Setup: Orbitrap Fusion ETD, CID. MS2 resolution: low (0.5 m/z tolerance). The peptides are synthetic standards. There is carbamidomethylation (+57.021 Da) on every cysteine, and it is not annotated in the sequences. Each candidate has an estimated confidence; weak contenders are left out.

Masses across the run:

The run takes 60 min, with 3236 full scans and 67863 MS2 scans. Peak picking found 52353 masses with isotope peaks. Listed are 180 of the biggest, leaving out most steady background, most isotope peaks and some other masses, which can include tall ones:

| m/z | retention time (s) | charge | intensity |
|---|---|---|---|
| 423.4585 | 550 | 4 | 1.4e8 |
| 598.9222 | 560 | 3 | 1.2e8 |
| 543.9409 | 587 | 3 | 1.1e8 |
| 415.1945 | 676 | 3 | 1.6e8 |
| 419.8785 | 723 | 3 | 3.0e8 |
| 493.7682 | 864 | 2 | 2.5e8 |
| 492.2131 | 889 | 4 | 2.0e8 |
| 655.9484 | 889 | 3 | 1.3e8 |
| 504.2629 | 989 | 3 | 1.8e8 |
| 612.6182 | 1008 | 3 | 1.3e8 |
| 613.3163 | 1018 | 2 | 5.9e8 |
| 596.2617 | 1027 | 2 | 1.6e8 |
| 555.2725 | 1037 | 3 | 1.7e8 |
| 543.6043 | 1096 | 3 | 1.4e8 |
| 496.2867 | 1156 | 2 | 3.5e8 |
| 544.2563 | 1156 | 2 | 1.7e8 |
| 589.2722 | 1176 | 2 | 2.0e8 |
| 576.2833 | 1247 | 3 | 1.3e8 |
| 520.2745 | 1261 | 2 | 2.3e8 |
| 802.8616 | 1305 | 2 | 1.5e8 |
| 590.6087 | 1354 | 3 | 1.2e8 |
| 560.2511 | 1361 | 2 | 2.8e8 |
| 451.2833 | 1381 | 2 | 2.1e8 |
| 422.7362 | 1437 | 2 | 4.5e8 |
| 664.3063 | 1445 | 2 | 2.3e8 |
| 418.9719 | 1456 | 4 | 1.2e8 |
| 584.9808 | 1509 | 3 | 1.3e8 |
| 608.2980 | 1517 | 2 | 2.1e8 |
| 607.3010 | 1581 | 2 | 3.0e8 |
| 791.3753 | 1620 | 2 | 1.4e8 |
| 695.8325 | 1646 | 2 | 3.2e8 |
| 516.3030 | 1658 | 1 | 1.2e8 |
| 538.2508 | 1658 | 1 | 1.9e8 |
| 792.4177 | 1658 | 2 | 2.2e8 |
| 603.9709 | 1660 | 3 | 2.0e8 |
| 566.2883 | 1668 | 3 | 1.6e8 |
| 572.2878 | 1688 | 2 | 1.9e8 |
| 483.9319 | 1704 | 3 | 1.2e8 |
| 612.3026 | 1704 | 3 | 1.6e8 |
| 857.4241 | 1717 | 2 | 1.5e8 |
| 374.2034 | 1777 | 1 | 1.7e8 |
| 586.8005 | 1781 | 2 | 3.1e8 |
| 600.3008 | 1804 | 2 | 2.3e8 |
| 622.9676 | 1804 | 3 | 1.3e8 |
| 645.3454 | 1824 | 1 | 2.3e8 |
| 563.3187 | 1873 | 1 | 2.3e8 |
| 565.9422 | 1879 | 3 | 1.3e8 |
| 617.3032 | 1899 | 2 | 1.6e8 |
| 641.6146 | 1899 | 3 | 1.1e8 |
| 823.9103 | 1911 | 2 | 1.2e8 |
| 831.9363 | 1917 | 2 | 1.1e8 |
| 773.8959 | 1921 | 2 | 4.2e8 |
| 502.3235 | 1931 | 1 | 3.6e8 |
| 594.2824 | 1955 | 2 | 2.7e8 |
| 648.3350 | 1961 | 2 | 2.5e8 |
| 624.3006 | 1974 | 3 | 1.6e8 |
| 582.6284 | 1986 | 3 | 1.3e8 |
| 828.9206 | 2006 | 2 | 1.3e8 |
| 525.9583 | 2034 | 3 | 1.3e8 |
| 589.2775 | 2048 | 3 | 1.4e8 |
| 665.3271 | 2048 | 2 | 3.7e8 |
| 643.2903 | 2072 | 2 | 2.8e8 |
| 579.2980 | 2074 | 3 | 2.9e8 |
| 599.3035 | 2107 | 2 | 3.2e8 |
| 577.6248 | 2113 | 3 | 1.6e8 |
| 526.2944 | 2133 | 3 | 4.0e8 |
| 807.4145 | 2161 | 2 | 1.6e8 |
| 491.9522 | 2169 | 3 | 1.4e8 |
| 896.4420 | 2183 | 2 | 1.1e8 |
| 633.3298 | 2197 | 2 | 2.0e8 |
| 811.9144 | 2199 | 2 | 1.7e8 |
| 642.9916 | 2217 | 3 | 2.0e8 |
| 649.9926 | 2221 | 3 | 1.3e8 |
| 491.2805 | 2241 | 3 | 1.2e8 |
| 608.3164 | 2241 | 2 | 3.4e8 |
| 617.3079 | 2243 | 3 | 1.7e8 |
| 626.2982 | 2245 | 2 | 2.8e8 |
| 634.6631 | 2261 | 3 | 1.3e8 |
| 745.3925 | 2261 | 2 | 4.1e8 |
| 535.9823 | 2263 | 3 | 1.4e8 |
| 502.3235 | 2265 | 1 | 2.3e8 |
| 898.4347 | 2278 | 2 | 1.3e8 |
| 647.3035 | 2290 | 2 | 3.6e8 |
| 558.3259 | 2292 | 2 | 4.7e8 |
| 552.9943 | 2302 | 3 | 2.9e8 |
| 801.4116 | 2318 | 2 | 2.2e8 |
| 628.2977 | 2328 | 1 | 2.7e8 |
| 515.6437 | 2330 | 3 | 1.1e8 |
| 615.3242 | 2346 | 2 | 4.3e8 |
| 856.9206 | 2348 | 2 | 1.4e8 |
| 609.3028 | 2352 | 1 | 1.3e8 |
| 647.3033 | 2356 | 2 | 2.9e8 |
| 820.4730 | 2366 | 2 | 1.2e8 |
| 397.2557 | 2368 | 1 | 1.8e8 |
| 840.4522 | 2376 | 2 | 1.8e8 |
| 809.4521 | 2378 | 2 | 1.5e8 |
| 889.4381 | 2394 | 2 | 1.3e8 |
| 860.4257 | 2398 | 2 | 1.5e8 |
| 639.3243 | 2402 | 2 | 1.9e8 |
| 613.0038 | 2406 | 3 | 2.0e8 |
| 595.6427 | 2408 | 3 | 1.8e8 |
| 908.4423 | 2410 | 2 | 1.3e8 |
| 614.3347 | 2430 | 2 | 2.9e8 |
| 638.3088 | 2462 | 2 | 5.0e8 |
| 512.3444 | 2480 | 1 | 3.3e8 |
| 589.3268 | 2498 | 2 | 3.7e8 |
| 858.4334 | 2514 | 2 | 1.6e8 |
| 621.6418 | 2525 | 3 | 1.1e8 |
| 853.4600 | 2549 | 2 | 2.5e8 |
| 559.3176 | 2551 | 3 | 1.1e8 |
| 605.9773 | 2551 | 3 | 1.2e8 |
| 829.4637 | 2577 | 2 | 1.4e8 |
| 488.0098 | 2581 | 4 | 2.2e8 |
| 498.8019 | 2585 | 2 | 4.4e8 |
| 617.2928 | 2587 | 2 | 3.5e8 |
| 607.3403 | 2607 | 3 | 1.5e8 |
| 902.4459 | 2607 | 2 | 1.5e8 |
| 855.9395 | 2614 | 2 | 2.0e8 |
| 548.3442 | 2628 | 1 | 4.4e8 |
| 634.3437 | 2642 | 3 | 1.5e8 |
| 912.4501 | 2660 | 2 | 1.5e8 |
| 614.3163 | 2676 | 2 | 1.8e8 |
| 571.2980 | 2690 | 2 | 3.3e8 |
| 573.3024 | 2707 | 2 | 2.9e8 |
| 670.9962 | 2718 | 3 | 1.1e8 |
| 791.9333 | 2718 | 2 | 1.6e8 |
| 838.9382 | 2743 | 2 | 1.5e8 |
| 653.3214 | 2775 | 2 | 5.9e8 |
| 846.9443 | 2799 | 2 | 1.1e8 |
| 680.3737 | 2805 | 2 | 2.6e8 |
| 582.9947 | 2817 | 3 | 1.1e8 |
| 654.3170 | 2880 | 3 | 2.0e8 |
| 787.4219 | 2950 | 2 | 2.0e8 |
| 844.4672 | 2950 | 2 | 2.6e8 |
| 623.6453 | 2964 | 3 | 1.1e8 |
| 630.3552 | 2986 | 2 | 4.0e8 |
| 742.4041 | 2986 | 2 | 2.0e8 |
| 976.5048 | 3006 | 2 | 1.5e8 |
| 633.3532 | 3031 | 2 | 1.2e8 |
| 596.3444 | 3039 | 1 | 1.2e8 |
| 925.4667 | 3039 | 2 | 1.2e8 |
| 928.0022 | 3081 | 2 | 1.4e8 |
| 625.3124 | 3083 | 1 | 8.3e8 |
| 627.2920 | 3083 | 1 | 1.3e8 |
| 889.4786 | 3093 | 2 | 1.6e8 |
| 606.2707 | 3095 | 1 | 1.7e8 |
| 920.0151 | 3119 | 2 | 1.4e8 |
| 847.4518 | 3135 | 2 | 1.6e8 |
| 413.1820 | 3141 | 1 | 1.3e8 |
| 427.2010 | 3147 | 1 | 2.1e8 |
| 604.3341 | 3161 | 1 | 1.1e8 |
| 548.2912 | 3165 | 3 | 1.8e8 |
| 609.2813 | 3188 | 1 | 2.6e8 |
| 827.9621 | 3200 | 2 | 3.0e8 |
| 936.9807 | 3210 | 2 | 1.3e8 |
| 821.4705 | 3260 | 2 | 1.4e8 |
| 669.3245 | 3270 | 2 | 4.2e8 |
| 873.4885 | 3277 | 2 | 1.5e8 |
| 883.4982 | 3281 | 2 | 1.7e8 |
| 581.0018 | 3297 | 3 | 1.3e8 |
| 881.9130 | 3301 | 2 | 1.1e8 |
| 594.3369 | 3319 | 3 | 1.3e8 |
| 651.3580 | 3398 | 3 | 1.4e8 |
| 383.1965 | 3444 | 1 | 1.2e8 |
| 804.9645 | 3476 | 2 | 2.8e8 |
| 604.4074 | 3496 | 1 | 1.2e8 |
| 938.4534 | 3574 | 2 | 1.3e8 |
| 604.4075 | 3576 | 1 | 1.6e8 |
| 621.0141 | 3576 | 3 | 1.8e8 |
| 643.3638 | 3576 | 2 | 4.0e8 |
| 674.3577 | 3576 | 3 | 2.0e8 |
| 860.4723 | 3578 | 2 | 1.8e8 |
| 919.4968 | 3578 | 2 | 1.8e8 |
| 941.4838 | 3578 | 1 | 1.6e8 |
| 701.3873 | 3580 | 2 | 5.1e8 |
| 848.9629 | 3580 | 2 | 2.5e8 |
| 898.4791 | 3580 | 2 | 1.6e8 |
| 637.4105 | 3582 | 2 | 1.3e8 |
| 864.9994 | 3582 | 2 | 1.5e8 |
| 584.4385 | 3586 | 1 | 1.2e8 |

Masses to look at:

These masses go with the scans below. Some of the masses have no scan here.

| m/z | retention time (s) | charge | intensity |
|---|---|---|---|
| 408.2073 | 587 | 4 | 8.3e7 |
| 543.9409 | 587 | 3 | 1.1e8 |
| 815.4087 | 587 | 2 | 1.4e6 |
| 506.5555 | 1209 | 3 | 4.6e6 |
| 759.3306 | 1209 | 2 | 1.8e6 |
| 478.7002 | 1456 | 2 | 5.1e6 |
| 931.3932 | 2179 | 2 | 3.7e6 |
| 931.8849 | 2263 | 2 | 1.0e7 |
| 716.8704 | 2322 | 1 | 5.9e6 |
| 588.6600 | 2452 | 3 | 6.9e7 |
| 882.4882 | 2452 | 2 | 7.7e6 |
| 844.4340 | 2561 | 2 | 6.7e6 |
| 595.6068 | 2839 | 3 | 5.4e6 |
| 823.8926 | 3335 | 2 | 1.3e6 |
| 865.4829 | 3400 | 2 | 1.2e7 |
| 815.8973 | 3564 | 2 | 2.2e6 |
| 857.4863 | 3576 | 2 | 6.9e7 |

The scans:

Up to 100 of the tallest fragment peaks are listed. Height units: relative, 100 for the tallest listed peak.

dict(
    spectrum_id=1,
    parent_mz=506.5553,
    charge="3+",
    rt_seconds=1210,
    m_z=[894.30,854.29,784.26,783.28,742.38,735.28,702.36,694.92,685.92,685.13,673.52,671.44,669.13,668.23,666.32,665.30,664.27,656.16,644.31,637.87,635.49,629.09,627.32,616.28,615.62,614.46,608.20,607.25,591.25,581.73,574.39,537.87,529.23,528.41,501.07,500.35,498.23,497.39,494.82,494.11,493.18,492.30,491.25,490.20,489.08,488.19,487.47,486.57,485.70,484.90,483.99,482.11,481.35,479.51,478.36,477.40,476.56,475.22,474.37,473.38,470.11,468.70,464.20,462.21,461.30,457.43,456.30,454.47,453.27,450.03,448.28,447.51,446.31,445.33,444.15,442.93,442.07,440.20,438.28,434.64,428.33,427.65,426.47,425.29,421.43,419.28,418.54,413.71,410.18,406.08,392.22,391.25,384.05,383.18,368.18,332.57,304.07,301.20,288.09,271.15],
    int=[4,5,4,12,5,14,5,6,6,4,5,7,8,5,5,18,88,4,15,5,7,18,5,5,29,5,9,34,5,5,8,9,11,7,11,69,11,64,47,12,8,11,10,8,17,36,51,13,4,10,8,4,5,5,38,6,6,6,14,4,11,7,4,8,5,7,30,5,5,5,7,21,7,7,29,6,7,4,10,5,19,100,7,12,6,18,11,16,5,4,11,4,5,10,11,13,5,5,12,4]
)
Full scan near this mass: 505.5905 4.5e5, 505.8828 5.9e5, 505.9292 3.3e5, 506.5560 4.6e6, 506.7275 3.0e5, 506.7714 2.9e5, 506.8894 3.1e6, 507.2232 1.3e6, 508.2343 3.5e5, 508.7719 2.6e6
Fragment matches:
288.09  y3 +GPD
444.15  y4 +R
607.25  y5 +Y
664.27  y6 +G
735.28  y7 +A
368.18  y7^2+
425.29  y8^2+ +N
497.39  y10^2+ +GS
438.28  b4
783.28  b8
392.22  b8^2+
854.29  b9 +A
427.65  b9^2+
456.30  b10^2+ +G
537.87  b11^2+ +Y
615.62  b12^2+ +R
644.31  b13^2+ +G
445.33  y4 isotope
608.20  y5 isotope
665.30  y6 isotope
784.26  b8 isotope
Possible sequences:
#1 HGWGSGSNAGYRGPD (prob. 0.99)

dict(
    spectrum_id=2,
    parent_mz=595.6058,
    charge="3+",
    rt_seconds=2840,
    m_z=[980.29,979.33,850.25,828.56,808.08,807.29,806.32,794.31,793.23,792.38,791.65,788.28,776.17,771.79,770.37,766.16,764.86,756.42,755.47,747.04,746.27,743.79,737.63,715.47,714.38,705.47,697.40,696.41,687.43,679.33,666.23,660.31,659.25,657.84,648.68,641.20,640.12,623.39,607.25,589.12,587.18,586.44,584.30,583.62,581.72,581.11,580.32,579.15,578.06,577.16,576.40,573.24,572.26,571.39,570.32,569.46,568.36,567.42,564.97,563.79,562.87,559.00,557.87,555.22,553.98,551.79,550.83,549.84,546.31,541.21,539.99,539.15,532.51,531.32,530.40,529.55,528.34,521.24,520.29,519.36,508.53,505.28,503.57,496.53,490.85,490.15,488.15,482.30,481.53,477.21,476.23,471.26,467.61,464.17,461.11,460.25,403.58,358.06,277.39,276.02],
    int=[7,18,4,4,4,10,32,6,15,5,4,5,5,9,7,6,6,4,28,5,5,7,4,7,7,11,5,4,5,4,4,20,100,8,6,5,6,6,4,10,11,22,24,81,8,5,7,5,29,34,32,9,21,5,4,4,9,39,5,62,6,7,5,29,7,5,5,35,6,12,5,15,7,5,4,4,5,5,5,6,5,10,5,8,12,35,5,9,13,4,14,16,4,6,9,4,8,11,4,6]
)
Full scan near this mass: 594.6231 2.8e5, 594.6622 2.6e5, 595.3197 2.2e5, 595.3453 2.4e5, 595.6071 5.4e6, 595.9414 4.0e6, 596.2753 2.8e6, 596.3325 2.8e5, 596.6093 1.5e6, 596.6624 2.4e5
Fragment matches:
358.06  y3 +TTH
471.26  y4 +L
572.26  y5 +T
659.25  y6 +S
806.32  y7 +F
496.53  y8^2+ +W
755.47  y13^2+
276.02  b2 +DC
461.11  b4 +GK
793.23  b7 +AFN
979.33  b8 +W
490.15  b8^2+
563.79  b9^2+ +F
657.84  b11^2+ +ST
705.47  b12-18^2+
573.24  y5 isotope
660.31  y6 isotope
794.31  b7 isotope
807.29  y7 isotope
980.29  b8 isotope
Possible sequences:
#1 DCGKAFNWFSTLTTH (prob. 0.99)

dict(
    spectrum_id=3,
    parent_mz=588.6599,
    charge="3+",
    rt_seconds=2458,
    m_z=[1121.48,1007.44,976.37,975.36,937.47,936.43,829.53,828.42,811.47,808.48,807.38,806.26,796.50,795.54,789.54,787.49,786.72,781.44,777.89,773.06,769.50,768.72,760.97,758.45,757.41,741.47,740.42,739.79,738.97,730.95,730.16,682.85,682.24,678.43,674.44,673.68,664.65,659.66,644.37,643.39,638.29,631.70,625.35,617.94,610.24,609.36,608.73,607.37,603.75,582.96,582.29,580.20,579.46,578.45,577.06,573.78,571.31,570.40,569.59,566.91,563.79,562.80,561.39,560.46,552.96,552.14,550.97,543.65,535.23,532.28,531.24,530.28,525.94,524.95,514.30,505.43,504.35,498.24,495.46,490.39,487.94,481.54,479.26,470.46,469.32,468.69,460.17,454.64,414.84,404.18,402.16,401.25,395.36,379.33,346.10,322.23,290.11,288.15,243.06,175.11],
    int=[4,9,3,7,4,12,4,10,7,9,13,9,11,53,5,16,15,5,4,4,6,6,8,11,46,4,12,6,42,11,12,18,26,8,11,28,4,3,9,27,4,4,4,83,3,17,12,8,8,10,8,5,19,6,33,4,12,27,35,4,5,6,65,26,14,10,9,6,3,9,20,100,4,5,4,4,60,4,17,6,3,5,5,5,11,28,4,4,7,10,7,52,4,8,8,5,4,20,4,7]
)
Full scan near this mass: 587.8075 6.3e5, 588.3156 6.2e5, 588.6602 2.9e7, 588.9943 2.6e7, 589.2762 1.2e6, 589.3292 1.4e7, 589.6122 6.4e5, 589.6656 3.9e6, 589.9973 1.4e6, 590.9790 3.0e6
Fragment matches:
175.11  y1 +R
288.15  y2 +I
401.25  y3 +L
530.28  y4 +E
643.39  y5 +L
757.41  y6 +N
379.33  y6^2+
828.42  y7 +A
479.26  y8^2+ +E
579.46  y10^2+ +AE
607.37  b6
678.43  b7 +A
807.38  b8 +E
404.18  b8^2+
936.43  b9 +E
468.69  b9^2+
1007.44  b10 +A
504.35  b10^2+
1121.48  b11 +N
561.39  b11^2+
617.94  b12^2+ +L
682.24  b13^2+ +E
738.97  b14^2+ +L
795.54  b15^2+ +I
625.35  y5-18
811.47  y7-17
495.46  b10-18^2+
582.96  prec-18^3+
402.16  y3 isotope
531.24  y4 isotope
644.37  y5 isotope
758.45  y6 isotope
829.53  y7 isotope
937.47  b9 isotope
Possible sequences:
#1 TALHLAAEEANLELIR (prob. 0.99)

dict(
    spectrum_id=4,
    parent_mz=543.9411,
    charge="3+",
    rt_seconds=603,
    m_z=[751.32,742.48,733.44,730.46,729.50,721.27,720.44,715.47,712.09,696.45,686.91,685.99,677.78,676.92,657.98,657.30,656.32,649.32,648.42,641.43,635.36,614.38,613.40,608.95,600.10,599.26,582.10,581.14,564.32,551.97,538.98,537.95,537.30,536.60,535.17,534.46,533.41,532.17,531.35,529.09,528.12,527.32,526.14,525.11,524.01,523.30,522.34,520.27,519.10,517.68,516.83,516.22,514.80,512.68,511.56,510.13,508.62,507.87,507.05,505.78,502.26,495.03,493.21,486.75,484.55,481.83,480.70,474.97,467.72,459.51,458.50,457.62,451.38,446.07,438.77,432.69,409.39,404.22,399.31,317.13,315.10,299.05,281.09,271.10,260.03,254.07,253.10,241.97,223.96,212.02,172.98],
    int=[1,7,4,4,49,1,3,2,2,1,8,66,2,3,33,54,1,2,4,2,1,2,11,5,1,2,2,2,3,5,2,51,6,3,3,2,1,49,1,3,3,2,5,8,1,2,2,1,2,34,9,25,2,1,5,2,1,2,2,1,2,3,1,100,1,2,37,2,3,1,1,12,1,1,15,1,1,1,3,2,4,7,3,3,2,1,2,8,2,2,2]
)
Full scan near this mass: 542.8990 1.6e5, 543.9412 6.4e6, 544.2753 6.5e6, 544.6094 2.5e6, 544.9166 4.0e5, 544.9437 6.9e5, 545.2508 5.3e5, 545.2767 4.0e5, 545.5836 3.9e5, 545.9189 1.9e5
Fragment matches:
315.10  y3 +PAK
641.43  y6 +TPQ
516.22  y9^2+ +PHR
657.30  y12^2+ +PNA
438.77  y12^3+
685.99  y13^2+ +G
457.62  y13^3+
729.50  y14^2+ +S
172.98  b2 +GD
260.03  b3 +S
317.13  b4 +G
528.12  b6 +PN
599.26  b7 +A
537.95  prec-18^3+
600.10  b7 isotope
Possible sequences:
#1 GDSGPNAPHRTPQPAK (prob. 0.99)

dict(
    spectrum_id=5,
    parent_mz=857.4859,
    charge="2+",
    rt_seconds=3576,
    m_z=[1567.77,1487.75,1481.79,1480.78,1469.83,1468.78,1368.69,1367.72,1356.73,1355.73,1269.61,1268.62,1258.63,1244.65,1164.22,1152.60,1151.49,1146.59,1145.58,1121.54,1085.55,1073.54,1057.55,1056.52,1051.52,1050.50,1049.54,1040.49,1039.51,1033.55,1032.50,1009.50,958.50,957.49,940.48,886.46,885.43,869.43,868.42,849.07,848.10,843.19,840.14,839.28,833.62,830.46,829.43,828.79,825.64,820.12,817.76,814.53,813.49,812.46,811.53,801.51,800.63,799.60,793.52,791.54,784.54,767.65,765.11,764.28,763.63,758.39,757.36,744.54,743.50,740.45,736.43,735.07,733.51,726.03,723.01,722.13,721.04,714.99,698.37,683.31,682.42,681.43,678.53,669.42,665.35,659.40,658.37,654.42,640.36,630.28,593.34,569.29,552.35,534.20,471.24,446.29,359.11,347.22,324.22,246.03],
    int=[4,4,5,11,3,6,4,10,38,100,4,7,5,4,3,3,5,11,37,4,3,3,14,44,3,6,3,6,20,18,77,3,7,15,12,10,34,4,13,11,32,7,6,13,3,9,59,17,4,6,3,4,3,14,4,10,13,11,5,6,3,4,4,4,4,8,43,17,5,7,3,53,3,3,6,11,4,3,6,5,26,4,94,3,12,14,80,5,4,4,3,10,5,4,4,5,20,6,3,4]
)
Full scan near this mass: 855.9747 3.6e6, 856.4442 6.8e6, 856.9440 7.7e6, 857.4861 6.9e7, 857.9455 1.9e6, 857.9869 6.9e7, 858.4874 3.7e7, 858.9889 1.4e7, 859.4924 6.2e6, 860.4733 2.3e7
Fragment matches:
347.22  y3 +LSK
446.29  y4 +V
658.37  y6 +PD
757.36  y7 +V
885.43  y8 +Q
1032.50  y9 +F
1145.58  y10 +L
1258.63  y11 +I
1355.73  y12 +P
678.53  y12^2+
1468.78  y13 +L
735.07  y13^2+
246.03  b2 +MN
359.11  b3 +L
569.29  b5 +PI
682.42  b6 +L
829.43  b7 +F
957.49  b8 +Q
1056.52  b9 +V
1268.62  b11 +PD
1367.72  b12 +V
1480.78  b13 +L
1567.77  b14 +S
640.36  y6-18
740.45  y7-17
868.42  y8-17
552.35  b5-17
665.35  b6-17
812.46  b7-17
940.48  b8-17
1039.51  b9-17
654.42  a6
848.10  prec-18^2+
659.40  y6 isotope
683.31  b6 isotope
758.39  y7 isotope
813.49  b7-17 isotope
830.46  b7 isotope
869.43  y8-17 isotope
886.46  y8 isotope
958.50  b8 isotope
1033.55  y9 isotope
1040.49  b9-17 isotope
1057.55  b9 isotope
1146.59  y10 isotope
1269.61  b11 isotope
1356.73  y12 isotope
1368.69  b12 isotope
1469.83  y13 isotope
1481.79  b13 isotope
Possible sequences:
#1 MNLPILFQVPDVLSK (prob. 0.99)

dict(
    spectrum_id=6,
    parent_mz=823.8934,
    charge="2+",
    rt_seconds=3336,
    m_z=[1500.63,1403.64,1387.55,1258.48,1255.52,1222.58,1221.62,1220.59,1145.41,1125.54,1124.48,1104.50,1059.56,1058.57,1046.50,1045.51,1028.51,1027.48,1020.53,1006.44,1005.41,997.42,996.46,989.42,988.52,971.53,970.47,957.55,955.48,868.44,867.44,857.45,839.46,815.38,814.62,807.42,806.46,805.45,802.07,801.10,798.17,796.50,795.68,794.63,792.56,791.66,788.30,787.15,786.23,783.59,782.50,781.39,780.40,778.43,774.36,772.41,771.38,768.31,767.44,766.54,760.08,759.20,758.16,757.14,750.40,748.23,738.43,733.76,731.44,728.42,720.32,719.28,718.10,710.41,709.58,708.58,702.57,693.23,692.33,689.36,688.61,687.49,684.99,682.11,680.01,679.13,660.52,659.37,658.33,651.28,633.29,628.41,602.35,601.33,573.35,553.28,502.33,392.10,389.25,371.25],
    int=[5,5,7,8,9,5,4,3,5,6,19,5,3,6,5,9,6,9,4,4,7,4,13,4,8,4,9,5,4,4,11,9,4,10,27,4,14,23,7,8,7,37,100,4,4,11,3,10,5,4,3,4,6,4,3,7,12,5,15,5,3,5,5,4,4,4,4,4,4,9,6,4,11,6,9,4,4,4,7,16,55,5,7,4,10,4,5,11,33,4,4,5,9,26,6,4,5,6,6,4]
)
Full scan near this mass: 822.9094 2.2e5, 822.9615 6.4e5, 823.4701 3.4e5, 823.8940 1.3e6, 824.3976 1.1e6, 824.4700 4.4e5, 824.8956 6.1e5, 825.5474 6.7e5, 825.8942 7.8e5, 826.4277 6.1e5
Fragment matches:
389.25  y3 +ELK
502.33  y4 +L
573.35  y5 +A
720.32  y6 +M(+15.99)
867.44  y7 +F
996.46  y8 +E
1124.48  y9 +Q
1255.52  y10 +M
392.10  b3 +YDI
651.28  b5 +MQ
780.40  b6 +E
1145.41  b9 +FM(+15.99)A
1258.48  b10 +L
1387.55  b11 +E
1500.63  b12 +L
371.25  y3-18
633.29  b5-18
814.62  prec-18^2+
781.39  b6 isotope
868.44  y7 isotope
997.42  y8 isotope
1125.54  y9 isotope
Possible sequences:
#1 YDIMQEFM(+15.99)ALELK (prob. 0.99)

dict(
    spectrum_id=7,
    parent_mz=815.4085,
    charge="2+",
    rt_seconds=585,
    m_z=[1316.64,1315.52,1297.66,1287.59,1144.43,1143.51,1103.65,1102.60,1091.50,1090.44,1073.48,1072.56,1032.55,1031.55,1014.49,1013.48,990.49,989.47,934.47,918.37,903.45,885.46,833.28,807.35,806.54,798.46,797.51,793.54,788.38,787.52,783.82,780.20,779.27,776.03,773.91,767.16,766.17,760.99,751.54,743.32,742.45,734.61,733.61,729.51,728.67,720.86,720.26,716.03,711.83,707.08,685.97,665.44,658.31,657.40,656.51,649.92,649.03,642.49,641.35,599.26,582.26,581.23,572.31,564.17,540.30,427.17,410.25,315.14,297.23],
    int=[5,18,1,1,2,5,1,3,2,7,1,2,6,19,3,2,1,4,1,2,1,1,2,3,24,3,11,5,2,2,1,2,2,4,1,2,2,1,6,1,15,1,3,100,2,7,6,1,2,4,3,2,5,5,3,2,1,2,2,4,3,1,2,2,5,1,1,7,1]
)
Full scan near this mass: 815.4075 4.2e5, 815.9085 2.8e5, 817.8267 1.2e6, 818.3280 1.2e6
Same neutral mass as scan 4, at another charge and at about the same time. The peaks in common include that scan's b7, y3, y6, y12^2+, y13^2+ and y14^2+.
Fragment matches:
315.14  y3 +PAK
540.30  y5 +PQ
641.35  y6 +T
797.51  y7 +R
1031.55  y9 +PH
1102.60  y10 +A
657.40  y12^2+ +PN
685.97  y13^2+ +G
729.51  y14^2+ +S
599.26  b7
833.28  b9 +PH
989.47  b10 +R
1090.44  b11 +T
1315.52  b13 +PQ
742.45  b15^2+ +PA
1013.48  y9-18
1014.49  y9-17
582.26  b7-17
1072.56  b11-18
806.54  prec-18^2+
798.46  y7 isotope
990.49  b10 isotope
1032.55  y9 isotope
1091.50  b11 isotope
1103.65  y10 isotope
1316.64  b13 isotope
Possible sequences:
#1 GDSGPNAPHRTPQPAK (prob. 0.99)

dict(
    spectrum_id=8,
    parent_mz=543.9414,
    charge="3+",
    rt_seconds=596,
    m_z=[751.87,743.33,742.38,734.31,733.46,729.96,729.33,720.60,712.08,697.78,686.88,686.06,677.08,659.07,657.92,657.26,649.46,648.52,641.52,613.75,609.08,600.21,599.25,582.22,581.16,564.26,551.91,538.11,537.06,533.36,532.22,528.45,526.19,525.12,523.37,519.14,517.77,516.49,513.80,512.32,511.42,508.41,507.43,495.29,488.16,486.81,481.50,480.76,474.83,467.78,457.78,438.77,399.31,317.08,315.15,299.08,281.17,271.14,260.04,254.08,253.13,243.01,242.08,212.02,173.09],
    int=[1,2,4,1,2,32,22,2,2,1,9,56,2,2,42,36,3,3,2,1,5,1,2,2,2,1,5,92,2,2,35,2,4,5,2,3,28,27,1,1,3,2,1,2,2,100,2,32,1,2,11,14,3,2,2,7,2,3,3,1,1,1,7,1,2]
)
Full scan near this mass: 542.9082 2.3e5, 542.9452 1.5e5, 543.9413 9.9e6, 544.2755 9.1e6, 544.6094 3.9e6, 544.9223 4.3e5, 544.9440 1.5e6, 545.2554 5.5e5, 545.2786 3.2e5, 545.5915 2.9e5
The same neutral mass as scan 7, at another charge and at about the same time. Shared peaks include scan 7's b7, b15^2+, y12^2+, y13^2+ and y14^2+.
Fragment matches:
399.31  y7^2+
467.78  y8^2+ +H
516.49  y9^2+ +P
551.91  y10^2+ +A
609.08  y11^2+ +N
657.26  y12^2+ +P
438.77  y12^3+
686.06  y13^2+ +G
457.78  y13^3+
729.33  y14^2+ +S
173.09  b2 +GD
260.04  b3 +S
599.25  b7
742.38  b15^2+
242.08  b3-18
299.08  b4-18
581.16  b7-18
538.11  prec-18^3+
600.21  b7 isotope
Possible sequences:
#1 GDSGPNAPHRTPQPAK (prob. 0.99)

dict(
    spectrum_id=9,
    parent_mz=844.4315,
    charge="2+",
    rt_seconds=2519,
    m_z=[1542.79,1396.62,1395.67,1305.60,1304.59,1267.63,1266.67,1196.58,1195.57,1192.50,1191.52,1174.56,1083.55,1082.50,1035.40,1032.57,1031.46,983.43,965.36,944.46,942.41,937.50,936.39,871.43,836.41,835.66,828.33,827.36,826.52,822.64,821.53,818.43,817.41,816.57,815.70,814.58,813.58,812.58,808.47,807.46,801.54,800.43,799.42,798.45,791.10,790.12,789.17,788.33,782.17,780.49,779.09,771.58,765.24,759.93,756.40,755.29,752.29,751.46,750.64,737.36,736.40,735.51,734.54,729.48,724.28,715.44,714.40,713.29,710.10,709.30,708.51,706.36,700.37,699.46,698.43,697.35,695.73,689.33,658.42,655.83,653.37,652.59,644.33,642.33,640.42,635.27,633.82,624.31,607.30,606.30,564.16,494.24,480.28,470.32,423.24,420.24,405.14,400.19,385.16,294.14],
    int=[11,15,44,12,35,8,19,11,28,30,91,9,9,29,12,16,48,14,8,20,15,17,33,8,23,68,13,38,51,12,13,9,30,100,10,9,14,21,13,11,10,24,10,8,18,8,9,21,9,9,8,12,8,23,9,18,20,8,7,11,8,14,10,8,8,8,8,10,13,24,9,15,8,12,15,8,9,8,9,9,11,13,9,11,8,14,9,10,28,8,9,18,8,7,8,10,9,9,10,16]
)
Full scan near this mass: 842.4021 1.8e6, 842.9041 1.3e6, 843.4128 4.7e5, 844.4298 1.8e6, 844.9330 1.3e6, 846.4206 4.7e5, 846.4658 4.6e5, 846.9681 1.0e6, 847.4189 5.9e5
Fragment matches:
420.24  y4
735.51  y7 +SDL
936.39  y9 +SN
1035.40  y10 +V
752.29  b7
564.16  b5-18
635.27  b6-18
724.28  a7
835.66  prec-18^2+
736.40  y7 isotope
937.50  y9 isotope
Possible sequences:
#1 SALYFAVSNSDLSSVK (prob. 0.80)
#2 SPLSWGSLFGHRSEK (prob. 0.10)

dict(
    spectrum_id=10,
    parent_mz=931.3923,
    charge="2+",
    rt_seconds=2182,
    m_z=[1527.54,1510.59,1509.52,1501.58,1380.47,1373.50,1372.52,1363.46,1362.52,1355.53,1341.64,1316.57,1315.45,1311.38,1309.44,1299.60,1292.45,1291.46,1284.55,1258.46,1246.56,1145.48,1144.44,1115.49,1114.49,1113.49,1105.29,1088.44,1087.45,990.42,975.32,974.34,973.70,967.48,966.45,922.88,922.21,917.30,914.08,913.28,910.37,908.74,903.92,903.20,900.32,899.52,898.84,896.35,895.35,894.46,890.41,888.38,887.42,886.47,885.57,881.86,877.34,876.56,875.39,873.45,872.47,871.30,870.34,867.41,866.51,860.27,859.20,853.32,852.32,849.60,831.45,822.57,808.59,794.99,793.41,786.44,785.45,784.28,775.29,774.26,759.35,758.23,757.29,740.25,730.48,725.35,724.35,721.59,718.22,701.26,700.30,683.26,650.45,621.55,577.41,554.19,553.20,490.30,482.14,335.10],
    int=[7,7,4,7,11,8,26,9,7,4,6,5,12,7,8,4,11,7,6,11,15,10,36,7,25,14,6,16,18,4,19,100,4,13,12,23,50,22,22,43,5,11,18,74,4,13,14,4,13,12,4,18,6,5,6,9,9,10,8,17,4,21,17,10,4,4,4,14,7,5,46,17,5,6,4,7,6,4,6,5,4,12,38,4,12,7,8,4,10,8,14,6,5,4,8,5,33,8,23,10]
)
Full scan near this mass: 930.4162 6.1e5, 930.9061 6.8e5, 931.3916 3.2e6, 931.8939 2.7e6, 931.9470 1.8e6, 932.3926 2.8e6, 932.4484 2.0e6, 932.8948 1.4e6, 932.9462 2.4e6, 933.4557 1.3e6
Fragment matches:
335.10  y2 +CR
482.14  y3 +F
553.20  y4 +A
700.30  y5 +F
757.29  y6 +G
917.30  y7 +C
974.34  y8 +G
1087.45  y9 +L
1144.44  y10 +G
1258.46  y11 +N
1315.45  y12 +G
1372.52  y13 +G
1501.58  y14 +E
831.45  y15^2+ +C
881.86  y16^2+ +T
718.22  b7
775.29  b8 +G
888.38  b9 +L
1105.29  b11 +GC
1309.44  b13 +GF
1380.47  b14 +A
1527.54  b15 +F
683.26  y5-17
740.25  y6-17
1355.53  y13-17
870.34  b9-18
871.30  b9-17
1291.46  b13-18
1292.45  b13-17
1362.52  b14-18
1363.46  b14-17
1509.52  b15-18
1510.59  b15-17
922.21  prec-18^2+
554.19  y4 isotope
872.47  b9-17 isotope
975.32  y8 isotope
1145.48  y10 isotope
1316.57  y12 isotope
1373.50  y13 isotope
Possible sequences:
#1 VTCEGGNGLGCGFAFCR (prob. 0.99)

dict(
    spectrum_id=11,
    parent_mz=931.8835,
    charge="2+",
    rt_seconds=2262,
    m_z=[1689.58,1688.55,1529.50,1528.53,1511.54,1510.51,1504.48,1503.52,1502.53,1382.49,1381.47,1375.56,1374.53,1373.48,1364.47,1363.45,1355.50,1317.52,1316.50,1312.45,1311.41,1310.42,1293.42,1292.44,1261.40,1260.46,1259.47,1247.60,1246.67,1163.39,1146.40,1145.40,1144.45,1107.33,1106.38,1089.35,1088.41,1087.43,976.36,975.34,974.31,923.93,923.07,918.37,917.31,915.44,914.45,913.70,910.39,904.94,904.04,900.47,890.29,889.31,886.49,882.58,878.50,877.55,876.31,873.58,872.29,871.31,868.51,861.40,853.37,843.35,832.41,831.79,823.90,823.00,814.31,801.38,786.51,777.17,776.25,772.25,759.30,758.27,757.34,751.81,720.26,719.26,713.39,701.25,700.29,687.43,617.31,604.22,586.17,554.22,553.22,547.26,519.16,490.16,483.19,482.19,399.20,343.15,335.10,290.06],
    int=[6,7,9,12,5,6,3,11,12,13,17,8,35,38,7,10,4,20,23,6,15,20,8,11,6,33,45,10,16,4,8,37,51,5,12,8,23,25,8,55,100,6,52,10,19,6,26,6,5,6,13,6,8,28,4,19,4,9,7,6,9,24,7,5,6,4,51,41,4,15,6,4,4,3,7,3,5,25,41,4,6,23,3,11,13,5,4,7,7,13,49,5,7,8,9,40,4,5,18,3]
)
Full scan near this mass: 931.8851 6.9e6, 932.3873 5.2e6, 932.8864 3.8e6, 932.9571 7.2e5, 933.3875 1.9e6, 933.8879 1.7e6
Relative to scan 10, the neutral mass is about 0.98 Da heavier. The peaks in common include that scan's y4, y5, y6, y7, y8, y9, y10 and y15^2+.
Fragment matches:
335.10  y2 +CR
482.19  y3 +F
553.22  y4 +A
700.29  y5 +F
757.34  y6 +G
917.31  y7 +C
974.31  y8 +G
1087.43  y9 +L
1144.45  y10 +G
1259.47  y11 +N(+0.98)
1316.50  y12 +G
1373.48  y13 +G
687.43  y13^2+
1502.53  y14 +E
751.81  y14^2+
831.79  y15^2+ +C
882.58  y16^2+ +T
490.16  b4
547.26  b5 +G
604.22  b6 +G
719.26  b7 +N(+0.98)
776.25  b8 +G
889.31  b9 +L
1106.38  b11 +GC
1163.39  b12 +G
1310.42  b13 +F
1381.47  b14 +A
1528.53  b15 +F
1688.55  b16 +C
1355.50  y13-18
823.00  y15-18^2+
343.15  b3-18
586.17  b6-18
871.31  b9-18
1292.44  b13-18
1363.45  b14-18
1510.51  b15-18
519.16  a5
861.40  a9
923.07  prec-18^2+
483.19  y3 isotope
554.22  y4 isotope
720.26  b7 isotope
777.17  b8 isotope
890.29  b9 isotope
918.37  y7 isotope
975.34  y8 isotope
1107.33  b11 isotope
1145.40  y10 isotope
1260.46  y11 isotope
1311.41  b13 isotope
1317.52  y12 isotope
1374.53  y13 isotope
1382.49  b14 isotope
1503.52  y14 isotope
1529.50  b15 isotope
1689.58  b16 isotope
Possible sequences:
#1 VTCEGGN(+0.98)GLGCGFAFCR (prob. 0.99)

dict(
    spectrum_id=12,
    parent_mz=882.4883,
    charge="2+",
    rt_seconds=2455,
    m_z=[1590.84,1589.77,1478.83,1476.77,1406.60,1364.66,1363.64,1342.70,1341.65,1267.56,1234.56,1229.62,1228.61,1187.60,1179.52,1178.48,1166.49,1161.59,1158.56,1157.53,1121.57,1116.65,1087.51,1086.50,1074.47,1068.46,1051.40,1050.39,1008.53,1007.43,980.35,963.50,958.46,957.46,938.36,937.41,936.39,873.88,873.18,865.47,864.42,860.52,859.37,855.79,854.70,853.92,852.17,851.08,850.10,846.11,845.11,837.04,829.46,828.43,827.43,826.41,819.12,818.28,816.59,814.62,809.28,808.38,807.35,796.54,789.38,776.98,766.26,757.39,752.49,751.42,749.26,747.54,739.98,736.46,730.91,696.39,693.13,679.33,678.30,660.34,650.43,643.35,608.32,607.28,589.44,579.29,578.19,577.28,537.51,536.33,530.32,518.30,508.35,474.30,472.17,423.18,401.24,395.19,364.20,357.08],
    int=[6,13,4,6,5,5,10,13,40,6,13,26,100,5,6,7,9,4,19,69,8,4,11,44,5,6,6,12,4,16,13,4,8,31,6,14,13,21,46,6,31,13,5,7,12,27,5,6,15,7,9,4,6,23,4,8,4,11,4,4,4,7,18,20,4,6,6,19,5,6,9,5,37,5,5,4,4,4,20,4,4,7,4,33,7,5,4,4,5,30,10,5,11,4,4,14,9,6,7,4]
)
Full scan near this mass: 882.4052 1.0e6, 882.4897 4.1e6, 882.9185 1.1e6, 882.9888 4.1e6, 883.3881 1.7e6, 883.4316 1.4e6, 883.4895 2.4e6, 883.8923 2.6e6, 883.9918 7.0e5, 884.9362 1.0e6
The same neutral mass as scan 3, in a different charge state and at about the same time. Recurring here: scan 3's b9, b10, b11, y3, y4, y5, y6 and y7.
Fragment matches:
401.24  y3 +LIR
530.32  y4 +E
643.35  y5 +L
757.39  y6 +N
828.43  y7 +A
957.46  y8 +E
1086.50  y9 +E
1157.53  y10 +A
1228.61  y11 +A
1341.65  y12 +L
1478.83  y13 +H
739.98  y13^2+
796.54  y14^2+ +L
423.18  b4
536.33  b5 +L
607.28  b6 +A
678.30  b7 +A
807.35  b8 +E
936.39  b9 +E
1007.43  b10 +A
1121.57  b11 +N
1234.56  b12 +L
1363.64  b13 +E
1476.77  b14 +L
1589.77  b15 +I
1068.46  y9-18
518.30  b5-18
660.34  b7-18
789.38  b8-18
395.19  a4
873.18  prec-18^2+
537.51  b5 isotope
608.32  b6 isotope
679.33  b7 isotope
808.38  b8 isotope
829.46  y7 isotope
958.46  y8 isotope
1008.53  b10 isotope
1087.51  y9 isotope
1158.56  y10 isotope
1229.62  y11 isotope
1342.70  y12 isotope
1364.66  b13 isotope
1590.84  b15 isotope
Possible sequences:
#1 TALHLAAEEANLELIR (prob. 0.99)

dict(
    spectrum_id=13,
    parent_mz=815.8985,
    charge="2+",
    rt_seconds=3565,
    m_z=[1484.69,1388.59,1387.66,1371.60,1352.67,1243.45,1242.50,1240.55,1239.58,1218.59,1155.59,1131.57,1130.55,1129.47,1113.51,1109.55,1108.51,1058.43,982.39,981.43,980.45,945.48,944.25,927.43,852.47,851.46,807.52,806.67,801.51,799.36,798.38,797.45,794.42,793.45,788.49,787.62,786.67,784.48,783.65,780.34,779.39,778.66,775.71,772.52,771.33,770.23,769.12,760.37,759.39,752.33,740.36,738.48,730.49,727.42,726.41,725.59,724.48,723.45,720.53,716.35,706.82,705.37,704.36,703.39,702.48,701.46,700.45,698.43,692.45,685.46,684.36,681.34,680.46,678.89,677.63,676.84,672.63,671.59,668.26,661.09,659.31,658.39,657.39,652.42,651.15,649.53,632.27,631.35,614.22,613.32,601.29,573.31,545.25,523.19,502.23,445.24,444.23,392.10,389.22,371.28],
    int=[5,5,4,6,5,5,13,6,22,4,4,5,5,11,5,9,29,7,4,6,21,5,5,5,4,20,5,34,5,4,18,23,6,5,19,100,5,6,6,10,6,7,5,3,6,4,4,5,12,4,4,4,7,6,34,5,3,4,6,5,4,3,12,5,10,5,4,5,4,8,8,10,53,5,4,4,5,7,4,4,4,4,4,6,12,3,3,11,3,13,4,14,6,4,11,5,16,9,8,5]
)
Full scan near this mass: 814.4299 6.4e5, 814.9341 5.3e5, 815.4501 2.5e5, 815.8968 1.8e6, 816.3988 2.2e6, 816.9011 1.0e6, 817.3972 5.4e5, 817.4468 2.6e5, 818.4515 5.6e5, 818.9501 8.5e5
Relative to scan 6, this peptide measures about 15.99 Da lighter. Shared peaks include scan 6's b3, b5, b6, y3, y4 and y5. Shifted by that mass: scan 6's b9 to 1129.47, b10 to 1242.50, b11 to 1371.60, b12 to 1484.69, y6 to 704.36.
Fragment matches:
389.22  y3 +ELK
502.23  y4 +L
573.31  y5 +A
704.36  y6 +M
851.46  y7 +F
980.45  y8 +E
1108.51  y9 +Q
1239.58  y10 +M
1352.67  y11 +I
676.84  y11^2+
392.10  b3 +YDI
523.19  b4 +M
651.15  b5 +Q
780.34  b6 +E
927.43  b7 +F
1058.43  b8 +M
1129.47  b9 +A
1242.50  b10 +L
1371.60  b11 +E
1484.69  b12 +L
371.28  y3-18
752.33  a6
806.67  prec-18^2+
705.37  y6 isotope
852.47  y7 isotope
981.43  y8 isotope
1109.55  y9 isotope
1130.55  b9 isotope
1240.55  y10 isotope
1243.45  b10 isotope
Possible sequences:
#1 YDIMQEFMALELK (prob. 0.99)

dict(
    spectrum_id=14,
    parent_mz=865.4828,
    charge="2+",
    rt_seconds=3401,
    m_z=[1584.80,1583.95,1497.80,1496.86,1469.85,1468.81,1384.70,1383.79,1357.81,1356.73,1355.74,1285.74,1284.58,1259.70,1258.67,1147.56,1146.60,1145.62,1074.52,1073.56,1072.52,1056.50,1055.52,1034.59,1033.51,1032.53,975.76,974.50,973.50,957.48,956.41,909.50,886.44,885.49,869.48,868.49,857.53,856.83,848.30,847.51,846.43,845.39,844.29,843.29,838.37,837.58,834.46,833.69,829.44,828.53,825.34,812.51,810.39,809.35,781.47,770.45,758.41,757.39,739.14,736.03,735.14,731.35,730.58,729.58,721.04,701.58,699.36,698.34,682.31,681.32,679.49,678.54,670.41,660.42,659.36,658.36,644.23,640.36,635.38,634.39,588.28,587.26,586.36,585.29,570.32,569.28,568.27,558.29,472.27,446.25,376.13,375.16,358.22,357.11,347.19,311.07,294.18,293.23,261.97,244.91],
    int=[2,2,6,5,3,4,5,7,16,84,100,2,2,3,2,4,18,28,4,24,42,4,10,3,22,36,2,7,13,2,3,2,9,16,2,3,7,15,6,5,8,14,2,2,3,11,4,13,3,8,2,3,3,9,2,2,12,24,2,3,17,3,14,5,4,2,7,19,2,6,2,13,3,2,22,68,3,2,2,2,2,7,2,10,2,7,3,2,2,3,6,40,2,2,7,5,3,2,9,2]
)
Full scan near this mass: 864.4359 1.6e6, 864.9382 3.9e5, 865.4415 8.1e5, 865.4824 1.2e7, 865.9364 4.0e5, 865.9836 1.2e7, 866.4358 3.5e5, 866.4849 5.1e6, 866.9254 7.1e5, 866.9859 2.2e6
Compared with scan 5, the neutral mass is about 15.99 Da heavier. The peaks in common include that scan's y6, y7, y8, y9, y10, y12, y12^2+ and y13^2+. Moved by the same mass: that scan's b2 to 261.97, b3 to 375.16, b5 to 585.29, b6 to 698.34, b7 to 845.39.
Fragment matches:
446.25  y4
658.36  y6 +PD
757.39  y7 +V
885.49  y8 +Q
1032.53  y9 +F
1145.62  y10 +L
1355.74  y12 +PI
678.54  y12^2+
735.14  y13^2+ +L
261.97  b2 +M(+15.99)N
375.16  b3 +L
472.27  b4 +P
585.29  b5 +I
698.34  b6 +L
845.39  b7 +F
973.50  b8 +Q
1072.52  b9 +V
1284.58  b11 +PD
1383.79  b12 +V
1496.86  b13 +L
868.49  y8-17
357.11  b3-18
358.22  b3-17
568.27  b5-17
681.32  b6-17
828.53  b7-17
956.41  b8-17
1055.52  b9-17
670.41  a6
376.13  b3 isotope
586.36  b5 isotope
659.36  y6 isotope
682.31  b6-17 isotope
699.36  b6 isotope
758.41  y7 isotope
829.44  b7-17 isotope
846.43  b7 isotope
886.44  y8 isotope
974.50  b8 isotope
1033.51  y9 isotope
1056.50  b9-17 isotope
1073.56  b9 isotope
1146.60  y10 isotope
1285.74  b11 isotope
1356.73  y12 isotope
1384.70  b12 isotope
1497.80  b13 isotope
Possible sequences:
#1 M(+15.99)NLPILFQVPDVLSK (prob. 0.99)

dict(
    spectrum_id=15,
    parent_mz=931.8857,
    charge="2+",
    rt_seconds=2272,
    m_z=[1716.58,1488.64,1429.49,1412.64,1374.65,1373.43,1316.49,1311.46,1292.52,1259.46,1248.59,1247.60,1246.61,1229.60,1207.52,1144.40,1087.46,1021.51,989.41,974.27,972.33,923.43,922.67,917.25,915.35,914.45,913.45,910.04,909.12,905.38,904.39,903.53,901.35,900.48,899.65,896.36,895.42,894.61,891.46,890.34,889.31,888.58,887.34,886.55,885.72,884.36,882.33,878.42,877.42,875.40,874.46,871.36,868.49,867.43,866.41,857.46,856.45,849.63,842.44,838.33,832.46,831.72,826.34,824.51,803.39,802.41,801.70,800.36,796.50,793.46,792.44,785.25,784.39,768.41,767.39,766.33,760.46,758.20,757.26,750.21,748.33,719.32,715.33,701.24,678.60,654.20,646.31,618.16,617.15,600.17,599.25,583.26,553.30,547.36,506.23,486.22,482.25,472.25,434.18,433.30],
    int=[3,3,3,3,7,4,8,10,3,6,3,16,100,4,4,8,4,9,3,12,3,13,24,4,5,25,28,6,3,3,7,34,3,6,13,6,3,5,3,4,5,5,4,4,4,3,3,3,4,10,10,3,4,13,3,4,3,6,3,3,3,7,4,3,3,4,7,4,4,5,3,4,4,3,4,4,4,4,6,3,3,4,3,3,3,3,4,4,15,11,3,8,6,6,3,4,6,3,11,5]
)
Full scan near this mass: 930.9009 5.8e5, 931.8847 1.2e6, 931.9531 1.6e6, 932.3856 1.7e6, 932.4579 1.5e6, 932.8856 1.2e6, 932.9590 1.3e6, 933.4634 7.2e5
Same precursor as scan 11 and at about the same time. Recurring here: scan 11's y6, y7, y8, y9, y10, y11, y12 and y13.
Fragment matches:
482.25  y3 +FCR
553.30  y4 +A
757.26  y6 +GF
917.25  y7 +C
974.27  y8 +G
1087.46  y9 +L
1144.40  y10 +G
1259.46  y11 +N(+0.98)
1316.49  y12 +G
1373.43  y13 +G
719.32  b7
889.31  b9 +GL
472.25  b4-18
701.24  b7-18
871.36  b9-18
1292.52  b13-18
922.67  prec-18^2+
Possible sequences:
#1 VTCEGGN(+0.98)GLGCGFAFCR (prob. 0.99)

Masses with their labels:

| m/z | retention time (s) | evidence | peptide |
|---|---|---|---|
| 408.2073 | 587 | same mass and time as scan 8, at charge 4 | GDSGPNAPHRTPQPAK |
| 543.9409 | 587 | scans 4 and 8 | GDSGPNAPHRTPQPAK |
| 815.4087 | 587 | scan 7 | GDSGPNAPHRTPQPAK |
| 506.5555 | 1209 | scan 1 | HGWGSGSNAGYRGPD |
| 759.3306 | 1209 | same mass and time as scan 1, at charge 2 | HGWGSGSNAGYRGPD |
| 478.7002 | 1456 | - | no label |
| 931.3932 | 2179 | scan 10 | VTCEGGNGLGCGFAFCR |
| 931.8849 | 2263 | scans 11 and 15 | VTCEGGN(+0.98)GLGCGFAFCR |
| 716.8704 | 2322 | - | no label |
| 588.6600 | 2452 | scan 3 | TALHLAAEEANLELIR |
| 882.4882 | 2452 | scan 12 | TALHLAAEEANLELIR |
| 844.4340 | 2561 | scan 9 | SALYFAVSNSDLSSVK (uncertain) |
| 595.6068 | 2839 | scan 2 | DCGKAFNWFSTLTTH |
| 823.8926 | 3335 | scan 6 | YDIMQEFM(+15.99)ALELK |
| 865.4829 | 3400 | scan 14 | M(+15.99)NLPILFQVPDVLSK |
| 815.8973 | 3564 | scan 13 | YDIMQEFMALELK |
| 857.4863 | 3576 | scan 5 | MNLPILFQVPDVLSK |